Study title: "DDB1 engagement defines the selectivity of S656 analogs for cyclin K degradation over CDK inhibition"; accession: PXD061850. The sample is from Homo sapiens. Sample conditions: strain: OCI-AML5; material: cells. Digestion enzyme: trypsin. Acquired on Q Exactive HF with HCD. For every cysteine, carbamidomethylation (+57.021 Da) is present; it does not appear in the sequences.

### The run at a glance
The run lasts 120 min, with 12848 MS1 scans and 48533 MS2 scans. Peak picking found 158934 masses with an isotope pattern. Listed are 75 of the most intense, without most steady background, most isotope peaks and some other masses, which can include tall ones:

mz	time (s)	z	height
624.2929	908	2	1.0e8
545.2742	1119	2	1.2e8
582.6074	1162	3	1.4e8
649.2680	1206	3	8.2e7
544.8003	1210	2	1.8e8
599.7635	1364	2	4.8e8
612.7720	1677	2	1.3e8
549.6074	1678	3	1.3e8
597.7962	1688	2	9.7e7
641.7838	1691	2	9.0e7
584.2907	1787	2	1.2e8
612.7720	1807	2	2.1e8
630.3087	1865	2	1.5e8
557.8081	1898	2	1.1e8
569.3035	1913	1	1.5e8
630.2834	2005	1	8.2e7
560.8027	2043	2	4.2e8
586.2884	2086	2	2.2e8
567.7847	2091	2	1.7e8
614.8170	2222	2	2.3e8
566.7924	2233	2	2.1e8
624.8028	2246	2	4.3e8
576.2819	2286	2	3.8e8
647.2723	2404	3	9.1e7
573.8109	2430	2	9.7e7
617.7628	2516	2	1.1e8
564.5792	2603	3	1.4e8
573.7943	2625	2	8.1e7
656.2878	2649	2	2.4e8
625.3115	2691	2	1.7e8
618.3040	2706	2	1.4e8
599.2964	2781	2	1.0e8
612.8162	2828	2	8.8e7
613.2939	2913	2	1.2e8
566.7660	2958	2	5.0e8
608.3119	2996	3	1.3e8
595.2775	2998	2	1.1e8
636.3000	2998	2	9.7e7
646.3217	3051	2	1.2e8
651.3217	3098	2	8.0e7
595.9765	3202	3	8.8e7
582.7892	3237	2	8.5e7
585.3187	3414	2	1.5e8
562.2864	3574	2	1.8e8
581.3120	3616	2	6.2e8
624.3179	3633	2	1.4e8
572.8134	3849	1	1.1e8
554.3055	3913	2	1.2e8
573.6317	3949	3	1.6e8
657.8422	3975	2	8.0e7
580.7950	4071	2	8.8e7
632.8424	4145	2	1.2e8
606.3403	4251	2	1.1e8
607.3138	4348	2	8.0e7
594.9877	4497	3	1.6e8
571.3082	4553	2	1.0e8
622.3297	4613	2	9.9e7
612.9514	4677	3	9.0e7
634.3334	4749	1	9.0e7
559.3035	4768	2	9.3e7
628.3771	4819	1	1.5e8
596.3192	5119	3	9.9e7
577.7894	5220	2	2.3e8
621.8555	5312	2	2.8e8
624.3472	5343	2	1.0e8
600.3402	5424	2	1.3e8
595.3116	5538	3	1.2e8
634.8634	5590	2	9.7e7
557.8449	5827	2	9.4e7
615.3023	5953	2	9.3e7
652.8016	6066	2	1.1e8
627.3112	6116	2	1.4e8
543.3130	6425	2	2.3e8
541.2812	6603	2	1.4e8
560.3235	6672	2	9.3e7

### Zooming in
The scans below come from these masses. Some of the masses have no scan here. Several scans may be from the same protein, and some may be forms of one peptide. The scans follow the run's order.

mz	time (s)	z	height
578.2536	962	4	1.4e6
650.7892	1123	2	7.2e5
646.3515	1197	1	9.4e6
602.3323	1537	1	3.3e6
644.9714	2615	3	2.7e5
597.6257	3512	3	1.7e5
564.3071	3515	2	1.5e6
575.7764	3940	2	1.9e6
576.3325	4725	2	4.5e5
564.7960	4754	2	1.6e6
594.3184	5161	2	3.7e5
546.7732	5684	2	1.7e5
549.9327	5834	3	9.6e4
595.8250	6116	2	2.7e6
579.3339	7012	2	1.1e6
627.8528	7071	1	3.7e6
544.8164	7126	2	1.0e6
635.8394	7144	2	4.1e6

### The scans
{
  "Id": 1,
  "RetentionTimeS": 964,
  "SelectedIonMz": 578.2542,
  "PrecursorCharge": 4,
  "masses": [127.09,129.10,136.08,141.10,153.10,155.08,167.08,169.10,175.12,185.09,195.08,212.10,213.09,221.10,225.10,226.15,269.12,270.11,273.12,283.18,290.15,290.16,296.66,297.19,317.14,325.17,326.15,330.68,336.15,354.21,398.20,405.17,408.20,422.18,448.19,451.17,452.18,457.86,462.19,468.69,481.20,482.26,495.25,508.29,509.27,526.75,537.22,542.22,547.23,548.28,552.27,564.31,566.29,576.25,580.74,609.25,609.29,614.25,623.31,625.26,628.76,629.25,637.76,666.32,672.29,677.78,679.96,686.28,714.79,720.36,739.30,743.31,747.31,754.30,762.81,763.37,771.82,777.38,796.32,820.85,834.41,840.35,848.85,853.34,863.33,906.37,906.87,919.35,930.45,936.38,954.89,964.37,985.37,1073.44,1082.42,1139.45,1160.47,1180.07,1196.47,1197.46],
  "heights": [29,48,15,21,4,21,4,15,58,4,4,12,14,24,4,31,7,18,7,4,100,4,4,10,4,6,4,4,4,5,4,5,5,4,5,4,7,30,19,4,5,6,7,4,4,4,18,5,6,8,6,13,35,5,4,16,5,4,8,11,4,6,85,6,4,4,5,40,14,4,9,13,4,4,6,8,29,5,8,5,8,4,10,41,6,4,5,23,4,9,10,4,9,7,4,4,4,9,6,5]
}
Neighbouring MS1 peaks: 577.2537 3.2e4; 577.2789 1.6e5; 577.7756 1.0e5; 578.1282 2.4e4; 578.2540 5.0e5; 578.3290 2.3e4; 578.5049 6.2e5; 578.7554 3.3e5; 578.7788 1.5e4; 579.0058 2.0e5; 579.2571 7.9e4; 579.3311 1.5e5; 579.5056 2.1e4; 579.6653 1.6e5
Marked peaks: {"175.12": "y1", "290.15": "y2", "542.22": "b5", "1073.44": "b10", "1160.47": "b11", "273.12": "y2-NH3"}
Candidate: MDTPPLSDSESESDESLVTDR, 90%
From: Probable rRNA-processing protein EBP2 (EBNA1BP2, Q99848)

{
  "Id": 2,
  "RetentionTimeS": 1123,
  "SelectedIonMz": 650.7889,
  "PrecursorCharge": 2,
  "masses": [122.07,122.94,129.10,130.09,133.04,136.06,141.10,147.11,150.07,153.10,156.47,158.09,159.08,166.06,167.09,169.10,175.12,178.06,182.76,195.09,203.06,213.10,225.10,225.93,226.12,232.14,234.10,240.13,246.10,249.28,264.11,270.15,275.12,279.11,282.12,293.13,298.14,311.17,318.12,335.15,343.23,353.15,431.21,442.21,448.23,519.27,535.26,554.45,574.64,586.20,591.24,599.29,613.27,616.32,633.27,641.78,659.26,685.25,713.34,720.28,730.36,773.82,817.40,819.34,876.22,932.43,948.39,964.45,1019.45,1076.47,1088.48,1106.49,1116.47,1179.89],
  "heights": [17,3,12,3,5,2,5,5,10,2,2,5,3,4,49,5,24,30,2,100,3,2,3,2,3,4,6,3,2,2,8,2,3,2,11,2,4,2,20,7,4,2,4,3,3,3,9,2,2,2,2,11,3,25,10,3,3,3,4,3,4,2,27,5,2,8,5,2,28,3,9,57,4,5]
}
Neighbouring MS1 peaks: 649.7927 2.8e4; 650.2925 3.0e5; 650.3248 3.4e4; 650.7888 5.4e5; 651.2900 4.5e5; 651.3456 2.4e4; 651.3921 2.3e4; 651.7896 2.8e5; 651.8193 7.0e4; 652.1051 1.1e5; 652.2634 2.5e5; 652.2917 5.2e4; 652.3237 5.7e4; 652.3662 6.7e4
Marked peaks: {"175.12": "y1", "335.15": "y2", "448.23": "y3", "519.27": "y4", "616.32": "y5", "730.36": "y6", "817.40": "y7", "932.43": "y8", "1019.45": "y9", "1106.49": "y10", "195.09": "b2", "282.12": "b3", "685.25": "b7", "158.09": "y1-NH3", "318.12": "y2-NH3", "431.21": "y3-NH3", "599.29": "y5-NH3", "713.34": "y6-NH3", "1088.48": "y10-H2O", "613.27": "y11-H2O++", "264.11": "b3-H2O", "167.09": "a2", "641.78": "precursor-H2O++", "141.10": "int PA-CO", "169.10": "int PA", "225.10": "int HS", "442.21": "int PAIC", "133.04": "imm(C(cam))"}
Candidate: GHSSDSNPAICR, 99%
From: RRP12-like protein (RRP12, Q5JTH9)

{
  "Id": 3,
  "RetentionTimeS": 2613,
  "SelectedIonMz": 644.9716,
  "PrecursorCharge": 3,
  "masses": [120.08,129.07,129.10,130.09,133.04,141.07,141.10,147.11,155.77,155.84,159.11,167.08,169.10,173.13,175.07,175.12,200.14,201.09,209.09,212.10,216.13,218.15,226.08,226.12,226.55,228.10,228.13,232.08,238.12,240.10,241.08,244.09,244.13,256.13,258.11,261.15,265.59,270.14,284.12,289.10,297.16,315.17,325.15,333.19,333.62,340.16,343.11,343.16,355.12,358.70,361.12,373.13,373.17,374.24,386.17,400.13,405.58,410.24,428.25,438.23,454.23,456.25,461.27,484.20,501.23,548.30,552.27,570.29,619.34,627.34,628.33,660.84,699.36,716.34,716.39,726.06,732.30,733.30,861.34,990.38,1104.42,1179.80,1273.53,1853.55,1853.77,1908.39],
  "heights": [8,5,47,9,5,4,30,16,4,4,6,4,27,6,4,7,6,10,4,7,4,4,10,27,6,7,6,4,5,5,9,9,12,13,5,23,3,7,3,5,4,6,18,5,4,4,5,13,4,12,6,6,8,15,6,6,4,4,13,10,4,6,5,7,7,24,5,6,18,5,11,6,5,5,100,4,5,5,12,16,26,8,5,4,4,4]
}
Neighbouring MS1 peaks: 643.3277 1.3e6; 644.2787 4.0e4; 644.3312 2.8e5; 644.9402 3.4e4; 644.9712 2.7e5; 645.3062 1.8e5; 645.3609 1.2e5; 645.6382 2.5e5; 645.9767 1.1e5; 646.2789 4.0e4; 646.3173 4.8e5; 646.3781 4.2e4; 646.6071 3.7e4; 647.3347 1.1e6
Marked peaks: {"147.11": "y1", "261.15": "y2", "374.24": "y3", "461.27": "y4", "548.30": "y5", "619.34": "y6", "716.39": "y7", "358.70": "y7++", "244.13": "b2", "373.17": "b3", "501.23": "b4", "732.30": "b6", "861.34": "b7", "990.38": "b8", "1104.42": "b9", "129.10": "y1-H2O", "130.09": "y1-NH3", "699.36": "y7-NH3", "226.12": "b2-H2O", "484.20": "b4-NH3", "216.13": "a2", "141.10": "int PA-CO", "169.10": "int PA", "175.07": "int SS", "200.14": "int NI-CO", "201.09": "int AE", "226.08": "int EN-H2O", "228.13": "int NI", "232.08": "int CA", "238.12": "int PAS-H2O", "240.10": "int EQ-H2O", "244.09": "int EN", "256.13": "int PAS", "258.11": "int EQ", "289.10": "int QC", "297.16": "int SLN-H2O", "315.17": "int SLN", "343.11": "int CAE-H2O", "343.16": "int PASS", "355.12": "int EEN-H2O", "361.12": "int CAE", "373.13": "int EEN", "454.23": "int ENIP", "456.25": "int PASSL", "570.29": "int PASSLN", "133.04": "imm(C(cam))"}
Candidate: DKEQCAEENIPASSLNK, 99%
From: Integrator complex subunit 6 (INTS6, Q9UL03)

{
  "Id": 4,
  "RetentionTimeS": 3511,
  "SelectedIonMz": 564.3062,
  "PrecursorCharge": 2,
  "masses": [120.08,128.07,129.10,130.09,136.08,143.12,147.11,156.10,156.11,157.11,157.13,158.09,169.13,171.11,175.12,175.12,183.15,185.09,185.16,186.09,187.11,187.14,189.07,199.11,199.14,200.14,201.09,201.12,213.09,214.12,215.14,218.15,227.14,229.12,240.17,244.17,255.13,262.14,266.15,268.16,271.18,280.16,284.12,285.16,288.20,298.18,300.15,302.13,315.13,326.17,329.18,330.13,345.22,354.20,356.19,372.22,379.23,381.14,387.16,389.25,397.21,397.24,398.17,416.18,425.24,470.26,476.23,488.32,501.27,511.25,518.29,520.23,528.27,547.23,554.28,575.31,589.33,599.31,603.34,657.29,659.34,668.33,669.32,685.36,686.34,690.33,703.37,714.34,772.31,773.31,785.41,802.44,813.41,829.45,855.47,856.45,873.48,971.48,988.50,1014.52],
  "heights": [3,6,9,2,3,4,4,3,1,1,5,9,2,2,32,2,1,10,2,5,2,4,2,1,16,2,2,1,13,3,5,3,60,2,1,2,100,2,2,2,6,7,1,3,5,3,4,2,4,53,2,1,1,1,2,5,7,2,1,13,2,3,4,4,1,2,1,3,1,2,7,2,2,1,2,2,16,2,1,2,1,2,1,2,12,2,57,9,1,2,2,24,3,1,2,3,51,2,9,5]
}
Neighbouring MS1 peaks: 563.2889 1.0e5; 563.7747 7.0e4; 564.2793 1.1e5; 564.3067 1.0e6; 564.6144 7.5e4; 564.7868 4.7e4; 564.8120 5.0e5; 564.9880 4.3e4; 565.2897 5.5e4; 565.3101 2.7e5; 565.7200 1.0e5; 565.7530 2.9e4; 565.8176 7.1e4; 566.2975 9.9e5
Marked peaks: {"175.12": "y1", "288.20": "y2", "389.25": "y3", "518.29": "y4", "589.33": "y5", "703.37": "y6", "802.44": "y7", "873.48": "y8", "988.50": "y9", "255.13": "b2", "326.17": "b3", "425.24": "b4", "157.11": "y1-H2O", "158.09": "y1-NH3", "271.18": "y2-NH3", "372.22": "y3-NH3", "501.27": "y4-NH3", "685.36": "y6-H2O", "686.34": "y6-NH3", "785.41": "y7-NH3", "855.47": "y8-H2O", "856.45": "y8-NH3", "971.48": "y9-NH3", "227.14": "a2", "298.18": "a3", "397.24": "a4", "143.12": "int AV-CO", "171.11": "int AV", "186.09": "int NA", "187.14": "int TI-CO", "201.09": "int AE", "214.12": "int VN", "215.14": "int TI", "284.12": "int AET-H2O", "285.16": "int AVN", "302.13": "int AET", "315.13": "int NAE", "356.19": "int AVNA", "416.18": "int NAET"}
Candidate: [+26.0157]-IDAVNAETIR, 85%; alternatively other, 15%
From: Mitochondrial-processing peptidase subunit beta (PMPCB, O75439)

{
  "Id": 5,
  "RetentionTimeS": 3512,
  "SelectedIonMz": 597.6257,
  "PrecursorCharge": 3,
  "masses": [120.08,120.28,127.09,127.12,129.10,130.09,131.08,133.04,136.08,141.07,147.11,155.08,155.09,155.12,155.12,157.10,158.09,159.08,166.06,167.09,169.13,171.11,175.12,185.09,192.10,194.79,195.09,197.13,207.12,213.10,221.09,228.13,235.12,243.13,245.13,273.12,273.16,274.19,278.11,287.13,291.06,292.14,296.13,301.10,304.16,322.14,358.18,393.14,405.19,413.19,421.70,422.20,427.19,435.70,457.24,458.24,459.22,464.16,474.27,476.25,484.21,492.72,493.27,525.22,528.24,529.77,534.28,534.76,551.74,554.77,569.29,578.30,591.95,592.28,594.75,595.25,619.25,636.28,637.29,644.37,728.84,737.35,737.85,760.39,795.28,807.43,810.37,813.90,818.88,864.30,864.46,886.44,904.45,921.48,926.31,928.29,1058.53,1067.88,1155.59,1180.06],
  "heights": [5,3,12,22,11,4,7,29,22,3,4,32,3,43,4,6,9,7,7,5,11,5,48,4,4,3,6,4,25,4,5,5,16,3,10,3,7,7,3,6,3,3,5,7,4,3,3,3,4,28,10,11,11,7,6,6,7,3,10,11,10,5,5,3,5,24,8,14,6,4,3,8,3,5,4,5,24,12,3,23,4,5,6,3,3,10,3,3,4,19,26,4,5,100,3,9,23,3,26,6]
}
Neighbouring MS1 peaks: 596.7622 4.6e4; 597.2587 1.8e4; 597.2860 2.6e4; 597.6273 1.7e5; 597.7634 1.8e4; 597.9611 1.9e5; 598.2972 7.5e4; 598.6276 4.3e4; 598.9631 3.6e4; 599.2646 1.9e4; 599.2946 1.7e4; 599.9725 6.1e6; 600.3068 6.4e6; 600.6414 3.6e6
Marked peaks: {"175.12": "y1", "304.16": "y2", "474.27": "y4", "644.37": "y6", "807.43": "y7", "864.46": "y8", "921.48": "y9", "1058.53": "y10", "529.77": "y10++", "1155.59": "y11", "578.30": "y11++", "737.35": "y14++", "818.88": "y15++", "155.12": "b1", "476.25": "b4", "636.28": "b5", "435.70": "b7++", "492.72": "b9++", "158.09": "y1-NH3", "287.13": "y2-NH3", "457.24": "y4-NH3", "904.45": "y9-NH3", "569.29": "y11-H2O++", "810.37": "y15-NH3++", "358.18": "b3-NH3", "458.24": "b4-H2O", "459.22": "b4-NH3", "619.25": "b5-NH3", "427.19": "b7-NH3++", "484.21": "b9-NH3++", "127.12": "a1", "591.95": "precursor-NH3+++", "131.08": "int GT-CO", "141.07": "int GT-H2O", "159.08": "int GT", "167.09": "int HG-CO", "171.11": "int GL", "195.09": "int HG", "207.12": "int PH-CO", "221.09": "int YG", "228.13": "int GLG", "235.12": "int PH", "243.13": "int LE", "278.11": "int GGY", "292.14": "int PHG", "322.14": "int YGT", "133.04": "imm(C(cam))", "136.08": "imm(Y)", "592.28": "precursor-NH3+++ isotope", "737.85": "y14++ isotope"}
Candidate: [+26.0157]-KYGTCPHGGYGLGLER, 90%
From: Asparagine--tRNA ligase, cytoplasmic (NARS1, O43776)

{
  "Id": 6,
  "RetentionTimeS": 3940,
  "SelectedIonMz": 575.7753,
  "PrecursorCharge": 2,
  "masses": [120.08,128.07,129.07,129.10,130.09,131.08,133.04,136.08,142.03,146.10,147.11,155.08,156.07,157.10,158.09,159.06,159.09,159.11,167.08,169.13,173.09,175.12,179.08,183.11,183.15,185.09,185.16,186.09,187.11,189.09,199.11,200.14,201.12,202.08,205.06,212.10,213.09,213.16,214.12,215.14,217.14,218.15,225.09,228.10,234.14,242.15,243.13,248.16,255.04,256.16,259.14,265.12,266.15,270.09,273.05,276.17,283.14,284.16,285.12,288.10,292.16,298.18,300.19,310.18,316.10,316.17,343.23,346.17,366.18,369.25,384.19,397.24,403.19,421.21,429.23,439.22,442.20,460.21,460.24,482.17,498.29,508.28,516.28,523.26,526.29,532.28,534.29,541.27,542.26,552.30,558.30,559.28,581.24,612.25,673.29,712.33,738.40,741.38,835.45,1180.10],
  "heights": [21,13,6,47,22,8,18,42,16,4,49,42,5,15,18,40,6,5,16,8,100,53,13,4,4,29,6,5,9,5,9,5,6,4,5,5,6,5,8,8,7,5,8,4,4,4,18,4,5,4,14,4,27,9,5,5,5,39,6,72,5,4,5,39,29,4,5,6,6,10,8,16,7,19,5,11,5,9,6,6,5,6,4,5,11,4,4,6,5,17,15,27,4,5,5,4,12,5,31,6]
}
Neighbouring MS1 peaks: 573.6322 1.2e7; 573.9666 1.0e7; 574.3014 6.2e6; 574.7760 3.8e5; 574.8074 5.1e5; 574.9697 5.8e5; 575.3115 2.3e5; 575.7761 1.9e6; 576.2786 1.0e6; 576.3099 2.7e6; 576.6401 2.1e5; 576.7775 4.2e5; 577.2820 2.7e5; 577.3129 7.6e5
Marked peaks: {"147.11": "y1", "310.18": "y2", "439.22": "y3", "552.30": "y4", "738.40": "y6", "835.45": "y7", "156.07": "b1", "316.10": "b2", "712.33": "b6", "129.10": "y1-H2O", "130.09": "y1-NH3", "292.16": "y2-H2O", "421.21": "y3-H2O", "534.29": "y4-H2O", "482.17": "b4-H2O", "581.24": "b5-H2O", "128.07": "a1", "288.10": "a2", "266.15": "int PSV-H2O", "284.16": "int PSV", "300.19": "int SVL", "397.24": "int PSVL", "429.23": "int SVLE", "526.29": "int PSVLE", "133.04": "imm(C(cam))", "136.08": "imm(Y)"}
Candidate: [+26.0157]-ECPSVLEYK, 90%
From: Phosphoserine aminotransferase (PSAT1, Q9Y617)

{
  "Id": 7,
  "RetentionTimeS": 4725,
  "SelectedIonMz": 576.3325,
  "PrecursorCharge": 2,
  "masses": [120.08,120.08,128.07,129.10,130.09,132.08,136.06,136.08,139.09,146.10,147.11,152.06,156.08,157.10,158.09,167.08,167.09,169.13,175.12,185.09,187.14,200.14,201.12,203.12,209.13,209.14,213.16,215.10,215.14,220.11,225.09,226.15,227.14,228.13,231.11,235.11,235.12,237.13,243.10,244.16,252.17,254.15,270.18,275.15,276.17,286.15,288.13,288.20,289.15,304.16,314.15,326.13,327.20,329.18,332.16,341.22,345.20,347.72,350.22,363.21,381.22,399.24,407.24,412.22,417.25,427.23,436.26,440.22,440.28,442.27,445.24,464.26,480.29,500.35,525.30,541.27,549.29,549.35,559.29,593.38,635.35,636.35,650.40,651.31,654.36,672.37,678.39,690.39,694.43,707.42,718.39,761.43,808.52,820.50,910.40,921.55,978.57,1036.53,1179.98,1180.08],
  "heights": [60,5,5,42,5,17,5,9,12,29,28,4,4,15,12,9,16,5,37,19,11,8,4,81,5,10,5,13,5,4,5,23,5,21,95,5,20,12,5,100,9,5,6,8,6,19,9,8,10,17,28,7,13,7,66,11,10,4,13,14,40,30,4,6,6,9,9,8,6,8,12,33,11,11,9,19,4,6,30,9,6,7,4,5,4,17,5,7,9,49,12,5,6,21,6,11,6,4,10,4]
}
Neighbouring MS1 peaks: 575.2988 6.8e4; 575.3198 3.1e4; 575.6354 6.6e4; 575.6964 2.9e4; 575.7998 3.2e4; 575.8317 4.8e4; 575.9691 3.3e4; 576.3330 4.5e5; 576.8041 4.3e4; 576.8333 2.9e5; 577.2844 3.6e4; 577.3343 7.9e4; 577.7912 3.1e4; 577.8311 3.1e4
Marked peaks: {"147.11": "y1", "244.16": "y2", "381.22": "y3", "480.29": "y4", "593.38": "y5", "707.42": "y6", "820.50": "y7", "921.55": "y8", "978.57": "y9", "231.11": "b2", "332.16": "b3", "445.24": "b4", "559.29": "b5", "672.37": "b6", "129.10": "y1-H2O", "130.09": "y1-NH3", "226.15": "y2-H2O", "227.14": "y2-NH3", "363.21": "y3-H2O", "690.39": "y6-NH3", "314.15": "b3-H2O", "427.23": "b4-H2O", "541.27": "b5-H2O", "654.36": "b6-H2O", "146.10": "a1", "203.12": "a2", "304.16": "a3", "417.25": "a4", "187.14": "int TI-CO", "200.14": "int IN-CO", "209.14": "int VH-CO", "213.16": "int IV", "215.14": "int TI", "228.13": "int IN", "235.12": "int HP", "237.13": "int VH", "327.20": "int NIV", "329.18": "int TIN", "341.22": "int INI", "350.22": "int IVH", "440.28": "int INIV", "442.27": "int TINI", "464.26": "int NIVH", "120.08": "imm(F)"}
Candidate: [+26.0157]-FGTINIVHPK, 90%
From: Phosphoserine aminotransferase (PSAT1, Q9Y617)

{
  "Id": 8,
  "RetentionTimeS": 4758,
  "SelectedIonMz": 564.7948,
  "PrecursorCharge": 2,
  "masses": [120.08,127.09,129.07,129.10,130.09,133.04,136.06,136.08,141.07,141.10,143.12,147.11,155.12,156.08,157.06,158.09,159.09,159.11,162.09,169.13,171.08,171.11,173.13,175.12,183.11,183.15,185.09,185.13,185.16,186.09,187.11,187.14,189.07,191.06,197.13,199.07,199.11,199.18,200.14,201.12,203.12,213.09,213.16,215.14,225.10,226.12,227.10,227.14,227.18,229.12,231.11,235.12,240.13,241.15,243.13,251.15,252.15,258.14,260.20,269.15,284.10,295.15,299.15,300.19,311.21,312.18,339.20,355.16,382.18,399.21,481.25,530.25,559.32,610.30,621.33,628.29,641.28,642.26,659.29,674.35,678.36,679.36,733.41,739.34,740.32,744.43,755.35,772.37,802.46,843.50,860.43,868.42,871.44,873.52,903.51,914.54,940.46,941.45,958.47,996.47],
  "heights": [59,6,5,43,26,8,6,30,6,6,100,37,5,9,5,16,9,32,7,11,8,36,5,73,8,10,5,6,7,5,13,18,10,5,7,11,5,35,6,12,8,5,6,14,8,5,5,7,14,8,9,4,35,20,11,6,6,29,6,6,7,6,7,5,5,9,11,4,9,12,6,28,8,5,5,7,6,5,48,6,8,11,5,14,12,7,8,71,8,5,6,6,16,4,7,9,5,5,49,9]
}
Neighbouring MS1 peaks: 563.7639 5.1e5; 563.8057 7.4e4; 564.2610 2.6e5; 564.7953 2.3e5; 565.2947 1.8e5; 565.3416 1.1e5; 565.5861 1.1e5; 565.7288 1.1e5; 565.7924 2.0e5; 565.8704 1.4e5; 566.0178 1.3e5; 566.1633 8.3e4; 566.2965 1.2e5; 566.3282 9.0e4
Marked peaks: {"175.12": "y1", "312.18": "y2", "399.21": "y3", "530.25": "y4", "659.29": "y5", "772.37": "y6", "871.44": "y7", "958.47": "y8", "171.11": "b2", "258.14": "b3", "158.09": "y1-NH3", "295.15": "y2-NH3", "382.18": "y3-NH3", "641.28": "y5-H2O", "642.26": "y5-NH3", "755.35": "y6-NH3", "940.46": "y8-H2O", "941.45": "y8-NH3", "240.13": "b3-H2O", "339.20": "b4-H2O", "143.12": "a2", "159.11": "int SV-CO", "173.13": "int IS-CO", "183.11": "int IS-H2O", "185.16": "int VL-CO", "187.11": "int SV", "201.12": "int IS", "213.16": "int VL", "215.14": "int LE-CO", "225.10": "int SH", "243.13": "int LE", "300.19": "int ISV"}
Candidate: GISVLEMSHR, 99%
From: Phosphoserine aminotransferase (PSAT1, Q9Y617)

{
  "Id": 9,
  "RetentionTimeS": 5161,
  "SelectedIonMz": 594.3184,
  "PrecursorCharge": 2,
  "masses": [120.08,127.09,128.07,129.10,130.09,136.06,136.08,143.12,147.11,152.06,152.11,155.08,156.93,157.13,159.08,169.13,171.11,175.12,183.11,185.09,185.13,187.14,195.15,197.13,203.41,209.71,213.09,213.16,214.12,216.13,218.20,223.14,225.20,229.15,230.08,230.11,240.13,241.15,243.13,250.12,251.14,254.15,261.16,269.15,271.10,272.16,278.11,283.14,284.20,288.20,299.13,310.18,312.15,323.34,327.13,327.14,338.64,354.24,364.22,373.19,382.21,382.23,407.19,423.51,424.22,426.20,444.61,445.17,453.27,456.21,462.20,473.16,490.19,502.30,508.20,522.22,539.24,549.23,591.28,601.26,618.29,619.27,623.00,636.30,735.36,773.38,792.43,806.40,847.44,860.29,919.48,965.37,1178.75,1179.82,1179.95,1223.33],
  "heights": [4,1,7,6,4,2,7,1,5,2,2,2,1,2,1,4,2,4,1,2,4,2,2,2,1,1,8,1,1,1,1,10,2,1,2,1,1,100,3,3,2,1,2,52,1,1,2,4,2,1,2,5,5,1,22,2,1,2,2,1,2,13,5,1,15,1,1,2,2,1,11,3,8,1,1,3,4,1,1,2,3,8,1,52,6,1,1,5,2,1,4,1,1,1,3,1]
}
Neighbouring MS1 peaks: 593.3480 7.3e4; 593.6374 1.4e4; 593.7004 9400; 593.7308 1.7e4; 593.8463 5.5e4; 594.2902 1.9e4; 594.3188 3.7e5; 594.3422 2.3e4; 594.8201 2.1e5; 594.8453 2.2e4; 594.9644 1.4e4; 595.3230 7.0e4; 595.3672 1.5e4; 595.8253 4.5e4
Marked peaks: {"147.11": "y1", "310.18": "y2", "424.22": "y3", "539.24": "y4", "636.30": "y5", "735.36": "y6", "806.40": "y7", "919.48": "y8", "269.15": "b2", "382.23": "b3", "453.27": "b4", "129.10": "y1-H2O", "130.09": "y1-NH3", "407.19": "y3-NH3", "522.22": "y4-NH3", "618.29": "y5-H2O", "619.27": "y5-NH3", "251.14": "b2-H2O", "364.22": "b3-H2O", "128.07": "a1", "241.15": "a2", "354.24": "a3", "143.12": "int AV-CO", "157.13": "int LA-CO", "169.13": "int VP-CO", "171.11": "int AV", "185.09": "int PD-CO", "185.13": "int LA", "197.13": "int VP", "213.09": "int PD", "230.08": "int DN", "250.12": "int NY-CO", "278.11": "int NY", "284.20": "int LAV", "312.15": "int VPD", "327.13": "int PDN", "426.20": "int VPDN", "490.19": "int PDNY", "136.08": "imm(Y)"}
Candidate: [+26.0157]-ELLAVPDNYK, 90%
From: Phosphoserine aminotransferase (PSAT1, Q9Y617)

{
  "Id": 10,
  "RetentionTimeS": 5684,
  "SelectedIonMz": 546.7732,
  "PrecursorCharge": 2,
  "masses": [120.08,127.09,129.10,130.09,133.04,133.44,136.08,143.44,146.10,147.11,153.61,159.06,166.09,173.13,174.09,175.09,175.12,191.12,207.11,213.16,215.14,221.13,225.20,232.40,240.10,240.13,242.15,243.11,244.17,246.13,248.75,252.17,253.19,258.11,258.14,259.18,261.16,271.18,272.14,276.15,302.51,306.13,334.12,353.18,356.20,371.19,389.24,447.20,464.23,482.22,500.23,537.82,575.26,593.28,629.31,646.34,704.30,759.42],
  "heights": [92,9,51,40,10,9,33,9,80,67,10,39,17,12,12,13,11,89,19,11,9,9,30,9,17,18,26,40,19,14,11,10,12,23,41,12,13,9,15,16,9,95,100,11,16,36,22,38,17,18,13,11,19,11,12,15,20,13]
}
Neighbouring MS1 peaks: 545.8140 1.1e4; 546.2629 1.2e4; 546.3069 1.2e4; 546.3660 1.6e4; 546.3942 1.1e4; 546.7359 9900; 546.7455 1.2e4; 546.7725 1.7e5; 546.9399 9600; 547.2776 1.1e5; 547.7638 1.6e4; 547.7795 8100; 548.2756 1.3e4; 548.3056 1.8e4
Marked peaks: {"147.11": "y1", "276.15": "y2", "389.24": "y3", "646.34": "y5", "759.42": "y6", "174.09": "b1", "334.12": "b2", "447.20": "b3", "575.26": "b4", "704.30": "b5", "129.10": "y1-H2O", "130.09": "y1-NH3", "258.14": "y2-H2O", "629.31": "y5-NH3", "146.10": "a1", "306.13": "a2", "240.10": "int QE-H2O", "242.15": "int IQ", "258.11": "int QE", "353.18": "int IQE-H2O", "371.19": "int IQE", "500.23": "int QEIE", "120.08": "imm(F)", "133.04": "imm(C(cam))"}
Candidate: [+26.0157]-FCIQEIEK, 90%
From: RRP12-like protein (RRP12, Q5JTH9)

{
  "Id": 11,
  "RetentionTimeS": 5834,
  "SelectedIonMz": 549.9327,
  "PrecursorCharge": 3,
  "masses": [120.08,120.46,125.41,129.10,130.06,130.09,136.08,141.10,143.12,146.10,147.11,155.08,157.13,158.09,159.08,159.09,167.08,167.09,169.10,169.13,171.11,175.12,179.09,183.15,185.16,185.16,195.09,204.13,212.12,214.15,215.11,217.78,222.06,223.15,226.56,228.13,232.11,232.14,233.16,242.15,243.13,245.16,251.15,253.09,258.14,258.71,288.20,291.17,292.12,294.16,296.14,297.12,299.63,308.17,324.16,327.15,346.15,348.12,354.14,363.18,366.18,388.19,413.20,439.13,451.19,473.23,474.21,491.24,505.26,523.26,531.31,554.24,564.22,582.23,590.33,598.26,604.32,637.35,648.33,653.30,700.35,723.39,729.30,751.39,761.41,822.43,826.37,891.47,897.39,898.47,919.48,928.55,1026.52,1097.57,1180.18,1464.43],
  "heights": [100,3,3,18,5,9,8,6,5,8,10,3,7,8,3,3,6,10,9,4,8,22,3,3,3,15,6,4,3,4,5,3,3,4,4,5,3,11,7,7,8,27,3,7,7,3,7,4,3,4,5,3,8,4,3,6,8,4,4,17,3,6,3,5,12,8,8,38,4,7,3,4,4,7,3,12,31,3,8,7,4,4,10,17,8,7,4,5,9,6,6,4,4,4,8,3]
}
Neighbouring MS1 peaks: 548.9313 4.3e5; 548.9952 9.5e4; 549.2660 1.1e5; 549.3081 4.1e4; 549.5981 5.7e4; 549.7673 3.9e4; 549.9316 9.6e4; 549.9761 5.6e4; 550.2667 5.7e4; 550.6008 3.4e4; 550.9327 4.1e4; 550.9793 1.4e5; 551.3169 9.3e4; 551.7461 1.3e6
Marked peaks: {"175.12": "y1", "232.14": "y2", "363.18": "y3", "491.24": "y4", "604.32": "y5", "751.39": "y6", "822.43": "y7", "919.48": "y8", "598.26": "b5", "299.63": "b5++", "729.30": "b6", "897.39": "b8", "158.09": "y1-NH3", "215.11": "y2-NH3", "346.15": "y3-NH3", "473.23": "y4-H2O", "474.21": "y4-NH3", "141.10": "int PA-CO", "169.10": "int PA", "214.15": "int IQ-CO", "242.15": "int IQ", "253.09": "int HD", "354.14": "int THD", "451.19": "int PTHD", "582.23": "int PTHDM", "120.08": "imm(F)"}
Candidate: FPTHDMPAFIQMGR, 99%
From: Pantothenate kinase 2, mitochondrial (PANK2, Q9BZ23)

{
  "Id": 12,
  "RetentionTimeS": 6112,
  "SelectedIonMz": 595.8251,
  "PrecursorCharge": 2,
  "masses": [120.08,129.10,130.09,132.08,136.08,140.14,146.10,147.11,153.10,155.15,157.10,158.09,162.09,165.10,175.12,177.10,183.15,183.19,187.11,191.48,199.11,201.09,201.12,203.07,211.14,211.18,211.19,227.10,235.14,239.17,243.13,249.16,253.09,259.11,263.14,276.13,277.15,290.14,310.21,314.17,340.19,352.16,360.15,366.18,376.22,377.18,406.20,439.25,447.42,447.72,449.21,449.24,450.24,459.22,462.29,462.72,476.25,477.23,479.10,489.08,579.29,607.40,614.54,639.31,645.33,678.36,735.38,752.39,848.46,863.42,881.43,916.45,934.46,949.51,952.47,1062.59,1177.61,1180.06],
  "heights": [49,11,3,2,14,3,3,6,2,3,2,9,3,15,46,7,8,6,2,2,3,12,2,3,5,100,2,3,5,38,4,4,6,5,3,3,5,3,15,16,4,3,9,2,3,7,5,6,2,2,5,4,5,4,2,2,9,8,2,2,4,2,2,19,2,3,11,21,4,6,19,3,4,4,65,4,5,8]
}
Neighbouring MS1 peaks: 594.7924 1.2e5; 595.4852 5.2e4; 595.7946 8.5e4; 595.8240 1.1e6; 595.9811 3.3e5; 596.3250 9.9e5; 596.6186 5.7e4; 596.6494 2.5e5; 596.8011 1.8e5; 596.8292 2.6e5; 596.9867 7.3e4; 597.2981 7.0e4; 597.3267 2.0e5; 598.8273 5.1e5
Marked peaks: {"175.12": "y1", "290.14": "y2", "377.18": "y3", "476.25": "y4", "639.31": "y5", "752.39": "y6", "881.43": "y7", "952.47": "y8", "239.17": "b2", "310.21": "b3", "439.25": "b4", "158.09": "y1-NH3", "360.15": "y3-NH3", "459.22": "y4-NH3", "863.42": "y7-H2O", "934.46": "y8-H2O", "211.18": "a2", "187.11": "int VS", "201.09": "int AE", "203.07": "int SD", "235.14": "int YV-CO", "243.13": "int EL", "249.16": "int LY-CO", "263.14": "int YV", "277.15": "int LY", "314.17": "int LAE", "376.22": "int LYV", "406.20": "int ELY", "477.23": "int AELY", "136.08": "imm(Y)"}
Candidate: [+26.0157]-VLAELYVSDR, 85%; alternatively other, 15%
From: Asparagine--tRNA ligase, cytoplasmic (NARS1, O43776)

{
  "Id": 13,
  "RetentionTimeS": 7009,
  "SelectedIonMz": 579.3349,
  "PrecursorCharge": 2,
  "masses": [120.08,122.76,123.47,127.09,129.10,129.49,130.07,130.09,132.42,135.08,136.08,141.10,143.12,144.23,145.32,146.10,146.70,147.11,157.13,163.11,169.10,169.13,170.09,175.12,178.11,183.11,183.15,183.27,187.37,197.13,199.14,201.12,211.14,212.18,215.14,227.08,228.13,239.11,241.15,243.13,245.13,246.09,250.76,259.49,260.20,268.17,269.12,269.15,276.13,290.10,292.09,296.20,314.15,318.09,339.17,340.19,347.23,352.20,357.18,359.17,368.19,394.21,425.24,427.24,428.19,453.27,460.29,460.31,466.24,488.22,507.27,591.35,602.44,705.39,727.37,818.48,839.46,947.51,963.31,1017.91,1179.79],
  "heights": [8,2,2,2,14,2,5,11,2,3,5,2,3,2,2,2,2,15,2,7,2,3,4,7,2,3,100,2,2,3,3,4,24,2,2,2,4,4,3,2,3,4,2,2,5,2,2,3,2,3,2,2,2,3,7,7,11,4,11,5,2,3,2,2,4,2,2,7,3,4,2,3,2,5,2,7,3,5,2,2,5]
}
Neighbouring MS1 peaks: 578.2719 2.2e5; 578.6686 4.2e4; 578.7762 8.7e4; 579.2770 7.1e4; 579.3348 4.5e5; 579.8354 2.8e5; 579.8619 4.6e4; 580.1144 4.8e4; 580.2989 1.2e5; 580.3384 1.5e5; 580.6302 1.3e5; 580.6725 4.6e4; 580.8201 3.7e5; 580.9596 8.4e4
Marked peaks: {"147.11": "y1", "260.20": "y2", "347.23": "y3", "460.31": "y4", "591.35": "y5", "705.39": "y6", "818.48": "y7", "947.51": "y8", "211.14": "b2", "340.19": "b3", "453.27": "b4", "129.10": "y1-H2O", "130.09": "y1-NH3", "183.15": "a2", "183.11": "int LS-H2O", "201.12": "int LS", "215.14": "int LE-CO", "228.13": "int LN", "243.13": "int LE", "245.13": "int ML", "246.09": "int NM", "339.17": "int ELN-H2O", "357.18": "int ELN", "359.17": "int LNM", "488.22": "int ELNM"}
Candidate: [+26.0157]-ALELNMLSLK, 85%; alternatively other, 15%
From: Phosphoserine aminotransferase (PSAT1, Q9Y617)

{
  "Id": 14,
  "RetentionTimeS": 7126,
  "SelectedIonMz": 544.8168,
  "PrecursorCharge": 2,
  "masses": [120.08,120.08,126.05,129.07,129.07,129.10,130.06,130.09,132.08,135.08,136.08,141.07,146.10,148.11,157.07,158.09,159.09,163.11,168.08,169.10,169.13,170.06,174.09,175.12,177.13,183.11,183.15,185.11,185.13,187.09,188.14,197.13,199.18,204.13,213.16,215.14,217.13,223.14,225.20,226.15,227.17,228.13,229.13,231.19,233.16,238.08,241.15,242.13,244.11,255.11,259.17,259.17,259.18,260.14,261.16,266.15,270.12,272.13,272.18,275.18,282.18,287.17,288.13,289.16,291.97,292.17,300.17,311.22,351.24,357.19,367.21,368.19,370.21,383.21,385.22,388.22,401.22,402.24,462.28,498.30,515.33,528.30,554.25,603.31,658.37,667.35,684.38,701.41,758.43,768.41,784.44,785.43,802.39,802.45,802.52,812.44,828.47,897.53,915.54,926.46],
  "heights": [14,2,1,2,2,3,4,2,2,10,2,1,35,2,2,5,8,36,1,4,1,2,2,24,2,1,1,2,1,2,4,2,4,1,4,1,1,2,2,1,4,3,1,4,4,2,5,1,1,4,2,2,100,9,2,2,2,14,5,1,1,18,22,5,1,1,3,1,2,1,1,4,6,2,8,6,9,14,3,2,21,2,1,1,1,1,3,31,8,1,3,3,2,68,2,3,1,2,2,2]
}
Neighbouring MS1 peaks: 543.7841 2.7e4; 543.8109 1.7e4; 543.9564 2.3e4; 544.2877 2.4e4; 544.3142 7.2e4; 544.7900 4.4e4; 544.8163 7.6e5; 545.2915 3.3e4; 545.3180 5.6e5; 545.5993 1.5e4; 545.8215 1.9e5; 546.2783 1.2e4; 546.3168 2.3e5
Marked peaks: {"175.12": "y1", "289.16": "y2", "402.24": "y3", "515.33": "y4", "701.41": "y5", "802.45": "y6", "915.54": "y7", "174.09": "b1", "287.17": "b2", "388.22": "b3", "158.09": "y1-NH3", "272.13": "y2-NH3", "385.22": "y3-NH3", "498.30": "y4-NH3", "684.38": "y5-NH3", "784.44": "y6-H2O", "785.43": "y6-NH3", "897.53": "y7-H2O", "370.21": "b3-H2O", "146.10": "a1", "259.18": "a2", "197.13": "int LT-H2O", "199.18": "int IL-CO", "215.14": "int LT", "227.17": "int IL", "228.13": "int LN", "260.14": "int TW-CO", "270.12": "int TW-H2O", "272.18": "int WI-CO", "288.13": "int TW", "300.17": "int WI", "383.21": "int LTW-H2O", "401.22": "int LTW", "120.08": "imm(F)", "159.09": "imm(W)"}
Candidate: [+26.0157]-FLTWILNR, 85%; alternatively other, 15%
From: Asparagine--tRNA ligase, cytoplasmic (NARS1, O43776)

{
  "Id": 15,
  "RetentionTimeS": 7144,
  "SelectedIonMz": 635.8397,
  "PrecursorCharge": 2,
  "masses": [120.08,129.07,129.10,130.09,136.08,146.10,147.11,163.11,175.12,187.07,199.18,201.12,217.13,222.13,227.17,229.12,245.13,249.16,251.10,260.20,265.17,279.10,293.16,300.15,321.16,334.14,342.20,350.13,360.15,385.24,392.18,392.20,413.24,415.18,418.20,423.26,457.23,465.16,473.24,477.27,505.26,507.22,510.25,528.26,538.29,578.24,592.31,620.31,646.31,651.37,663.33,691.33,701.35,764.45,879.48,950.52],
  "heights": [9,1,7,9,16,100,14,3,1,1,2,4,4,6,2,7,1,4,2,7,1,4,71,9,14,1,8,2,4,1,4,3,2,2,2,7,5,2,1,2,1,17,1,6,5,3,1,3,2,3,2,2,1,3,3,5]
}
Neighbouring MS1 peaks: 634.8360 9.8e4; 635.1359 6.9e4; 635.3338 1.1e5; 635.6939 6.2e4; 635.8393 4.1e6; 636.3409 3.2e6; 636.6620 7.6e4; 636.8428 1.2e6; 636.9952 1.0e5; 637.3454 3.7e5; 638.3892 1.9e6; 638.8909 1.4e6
Marked peaks: {"147.11": "y1", "260.20": "y2", "423.26": "y3", "538.29": "y4", "651.37": "y5", "764.45": "y6", "879.48": "y7", "950.52": "y8", "321.16": "b2", "392.20": "b3", "507.22": "b4", "620.31": "b5", "129.10": "y1-H2O", "130.09": "y1-NH3", "146.10": "a1", "293.16": "a2", "592.31": "a5", "187.07": "int AD", "199.18": "int LL-CO", "201.12": "int DL-CO", "227.17": "int LL", "229.12": "int DL", "251.10": "int DY-CO", "279.10": "int DY", "300.15": "int ADL", "334.14": "int FAD", "342.20": "int DLL", "392.18": "int LDY", "413.24": "int ADLL", "457.23": "int DLLD", "505.26": "int LLDY", "120.08": "imm(F)", "136.08": "imm(Y)"}
Candidate: [+26.0157]-FFADLLDYIK, 90%
From: Hypoxanthine-guanine phosphoribosyltransferase (HPRT1, P00492)

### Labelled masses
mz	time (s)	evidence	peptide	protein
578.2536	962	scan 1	MDTPPLSDSESESDESLVTDR	EBNA1BP2
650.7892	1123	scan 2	GHSSDSNPAICR	RRP12
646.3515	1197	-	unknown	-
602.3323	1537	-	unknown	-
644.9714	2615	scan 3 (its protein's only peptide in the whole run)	DKEQCAEENIPASSLNK	INTS6 (rests on one peptide)
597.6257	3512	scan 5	[+26.0157]-KYGTCPHGGYGLGLER	NARS1
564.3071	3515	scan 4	[+26.0157]-IDAVNAETIR	PMPCB
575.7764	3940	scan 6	[+26.0157]-ECPSVLEYK	PSAT1
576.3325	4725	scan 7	[+26.0157]-FGTINIVHPK	PSAT1
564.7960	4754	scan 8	GISVLEMSHR	PSAT1
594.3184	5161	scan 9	[+26.0157]-ELLAVPDNYK	PSAT1
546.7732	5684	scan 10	[+26.0157]-FCIQEIEK	RRP12
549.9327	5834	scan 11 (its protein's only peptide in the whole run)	FPTHDMPAFIQMGR	PANK2 (rests on one peptide)
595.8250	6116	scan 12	[+26.0157]-VLAELYVSDR	NARS1
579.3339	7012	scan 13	[+26.0157]-ALELNMLSLK	PSAT1
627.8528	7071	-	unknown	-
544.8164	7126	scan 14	[+26.0157]-FLTWILNR	NARS1
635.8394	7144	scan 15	[+26.0157]-FFADLLDYIK	HPRT1

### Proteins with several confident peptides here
- Scans 2 and 10: 2 peptides of RRP12-like protein (RRP12, Q5JTH9). These scans cover residues 21-32 and 287-294 of its 1297 residues.
- Scans 5, 12 and 14: 3 peptides of Asparagine--tRNA ligase, cytoplasmic (NARS1, O43776). These scans cover residues 2-11 and 507-530 of its 548 residues.
- Scans 6, 7, 8, 9 and 13: 5 peptides of Phosphoserine aminotransferase (PSAT1, Q9Y617). These scans cover residues 36-45, 62-71, 118-127, 223-231 and 324-333 of its 370 residues.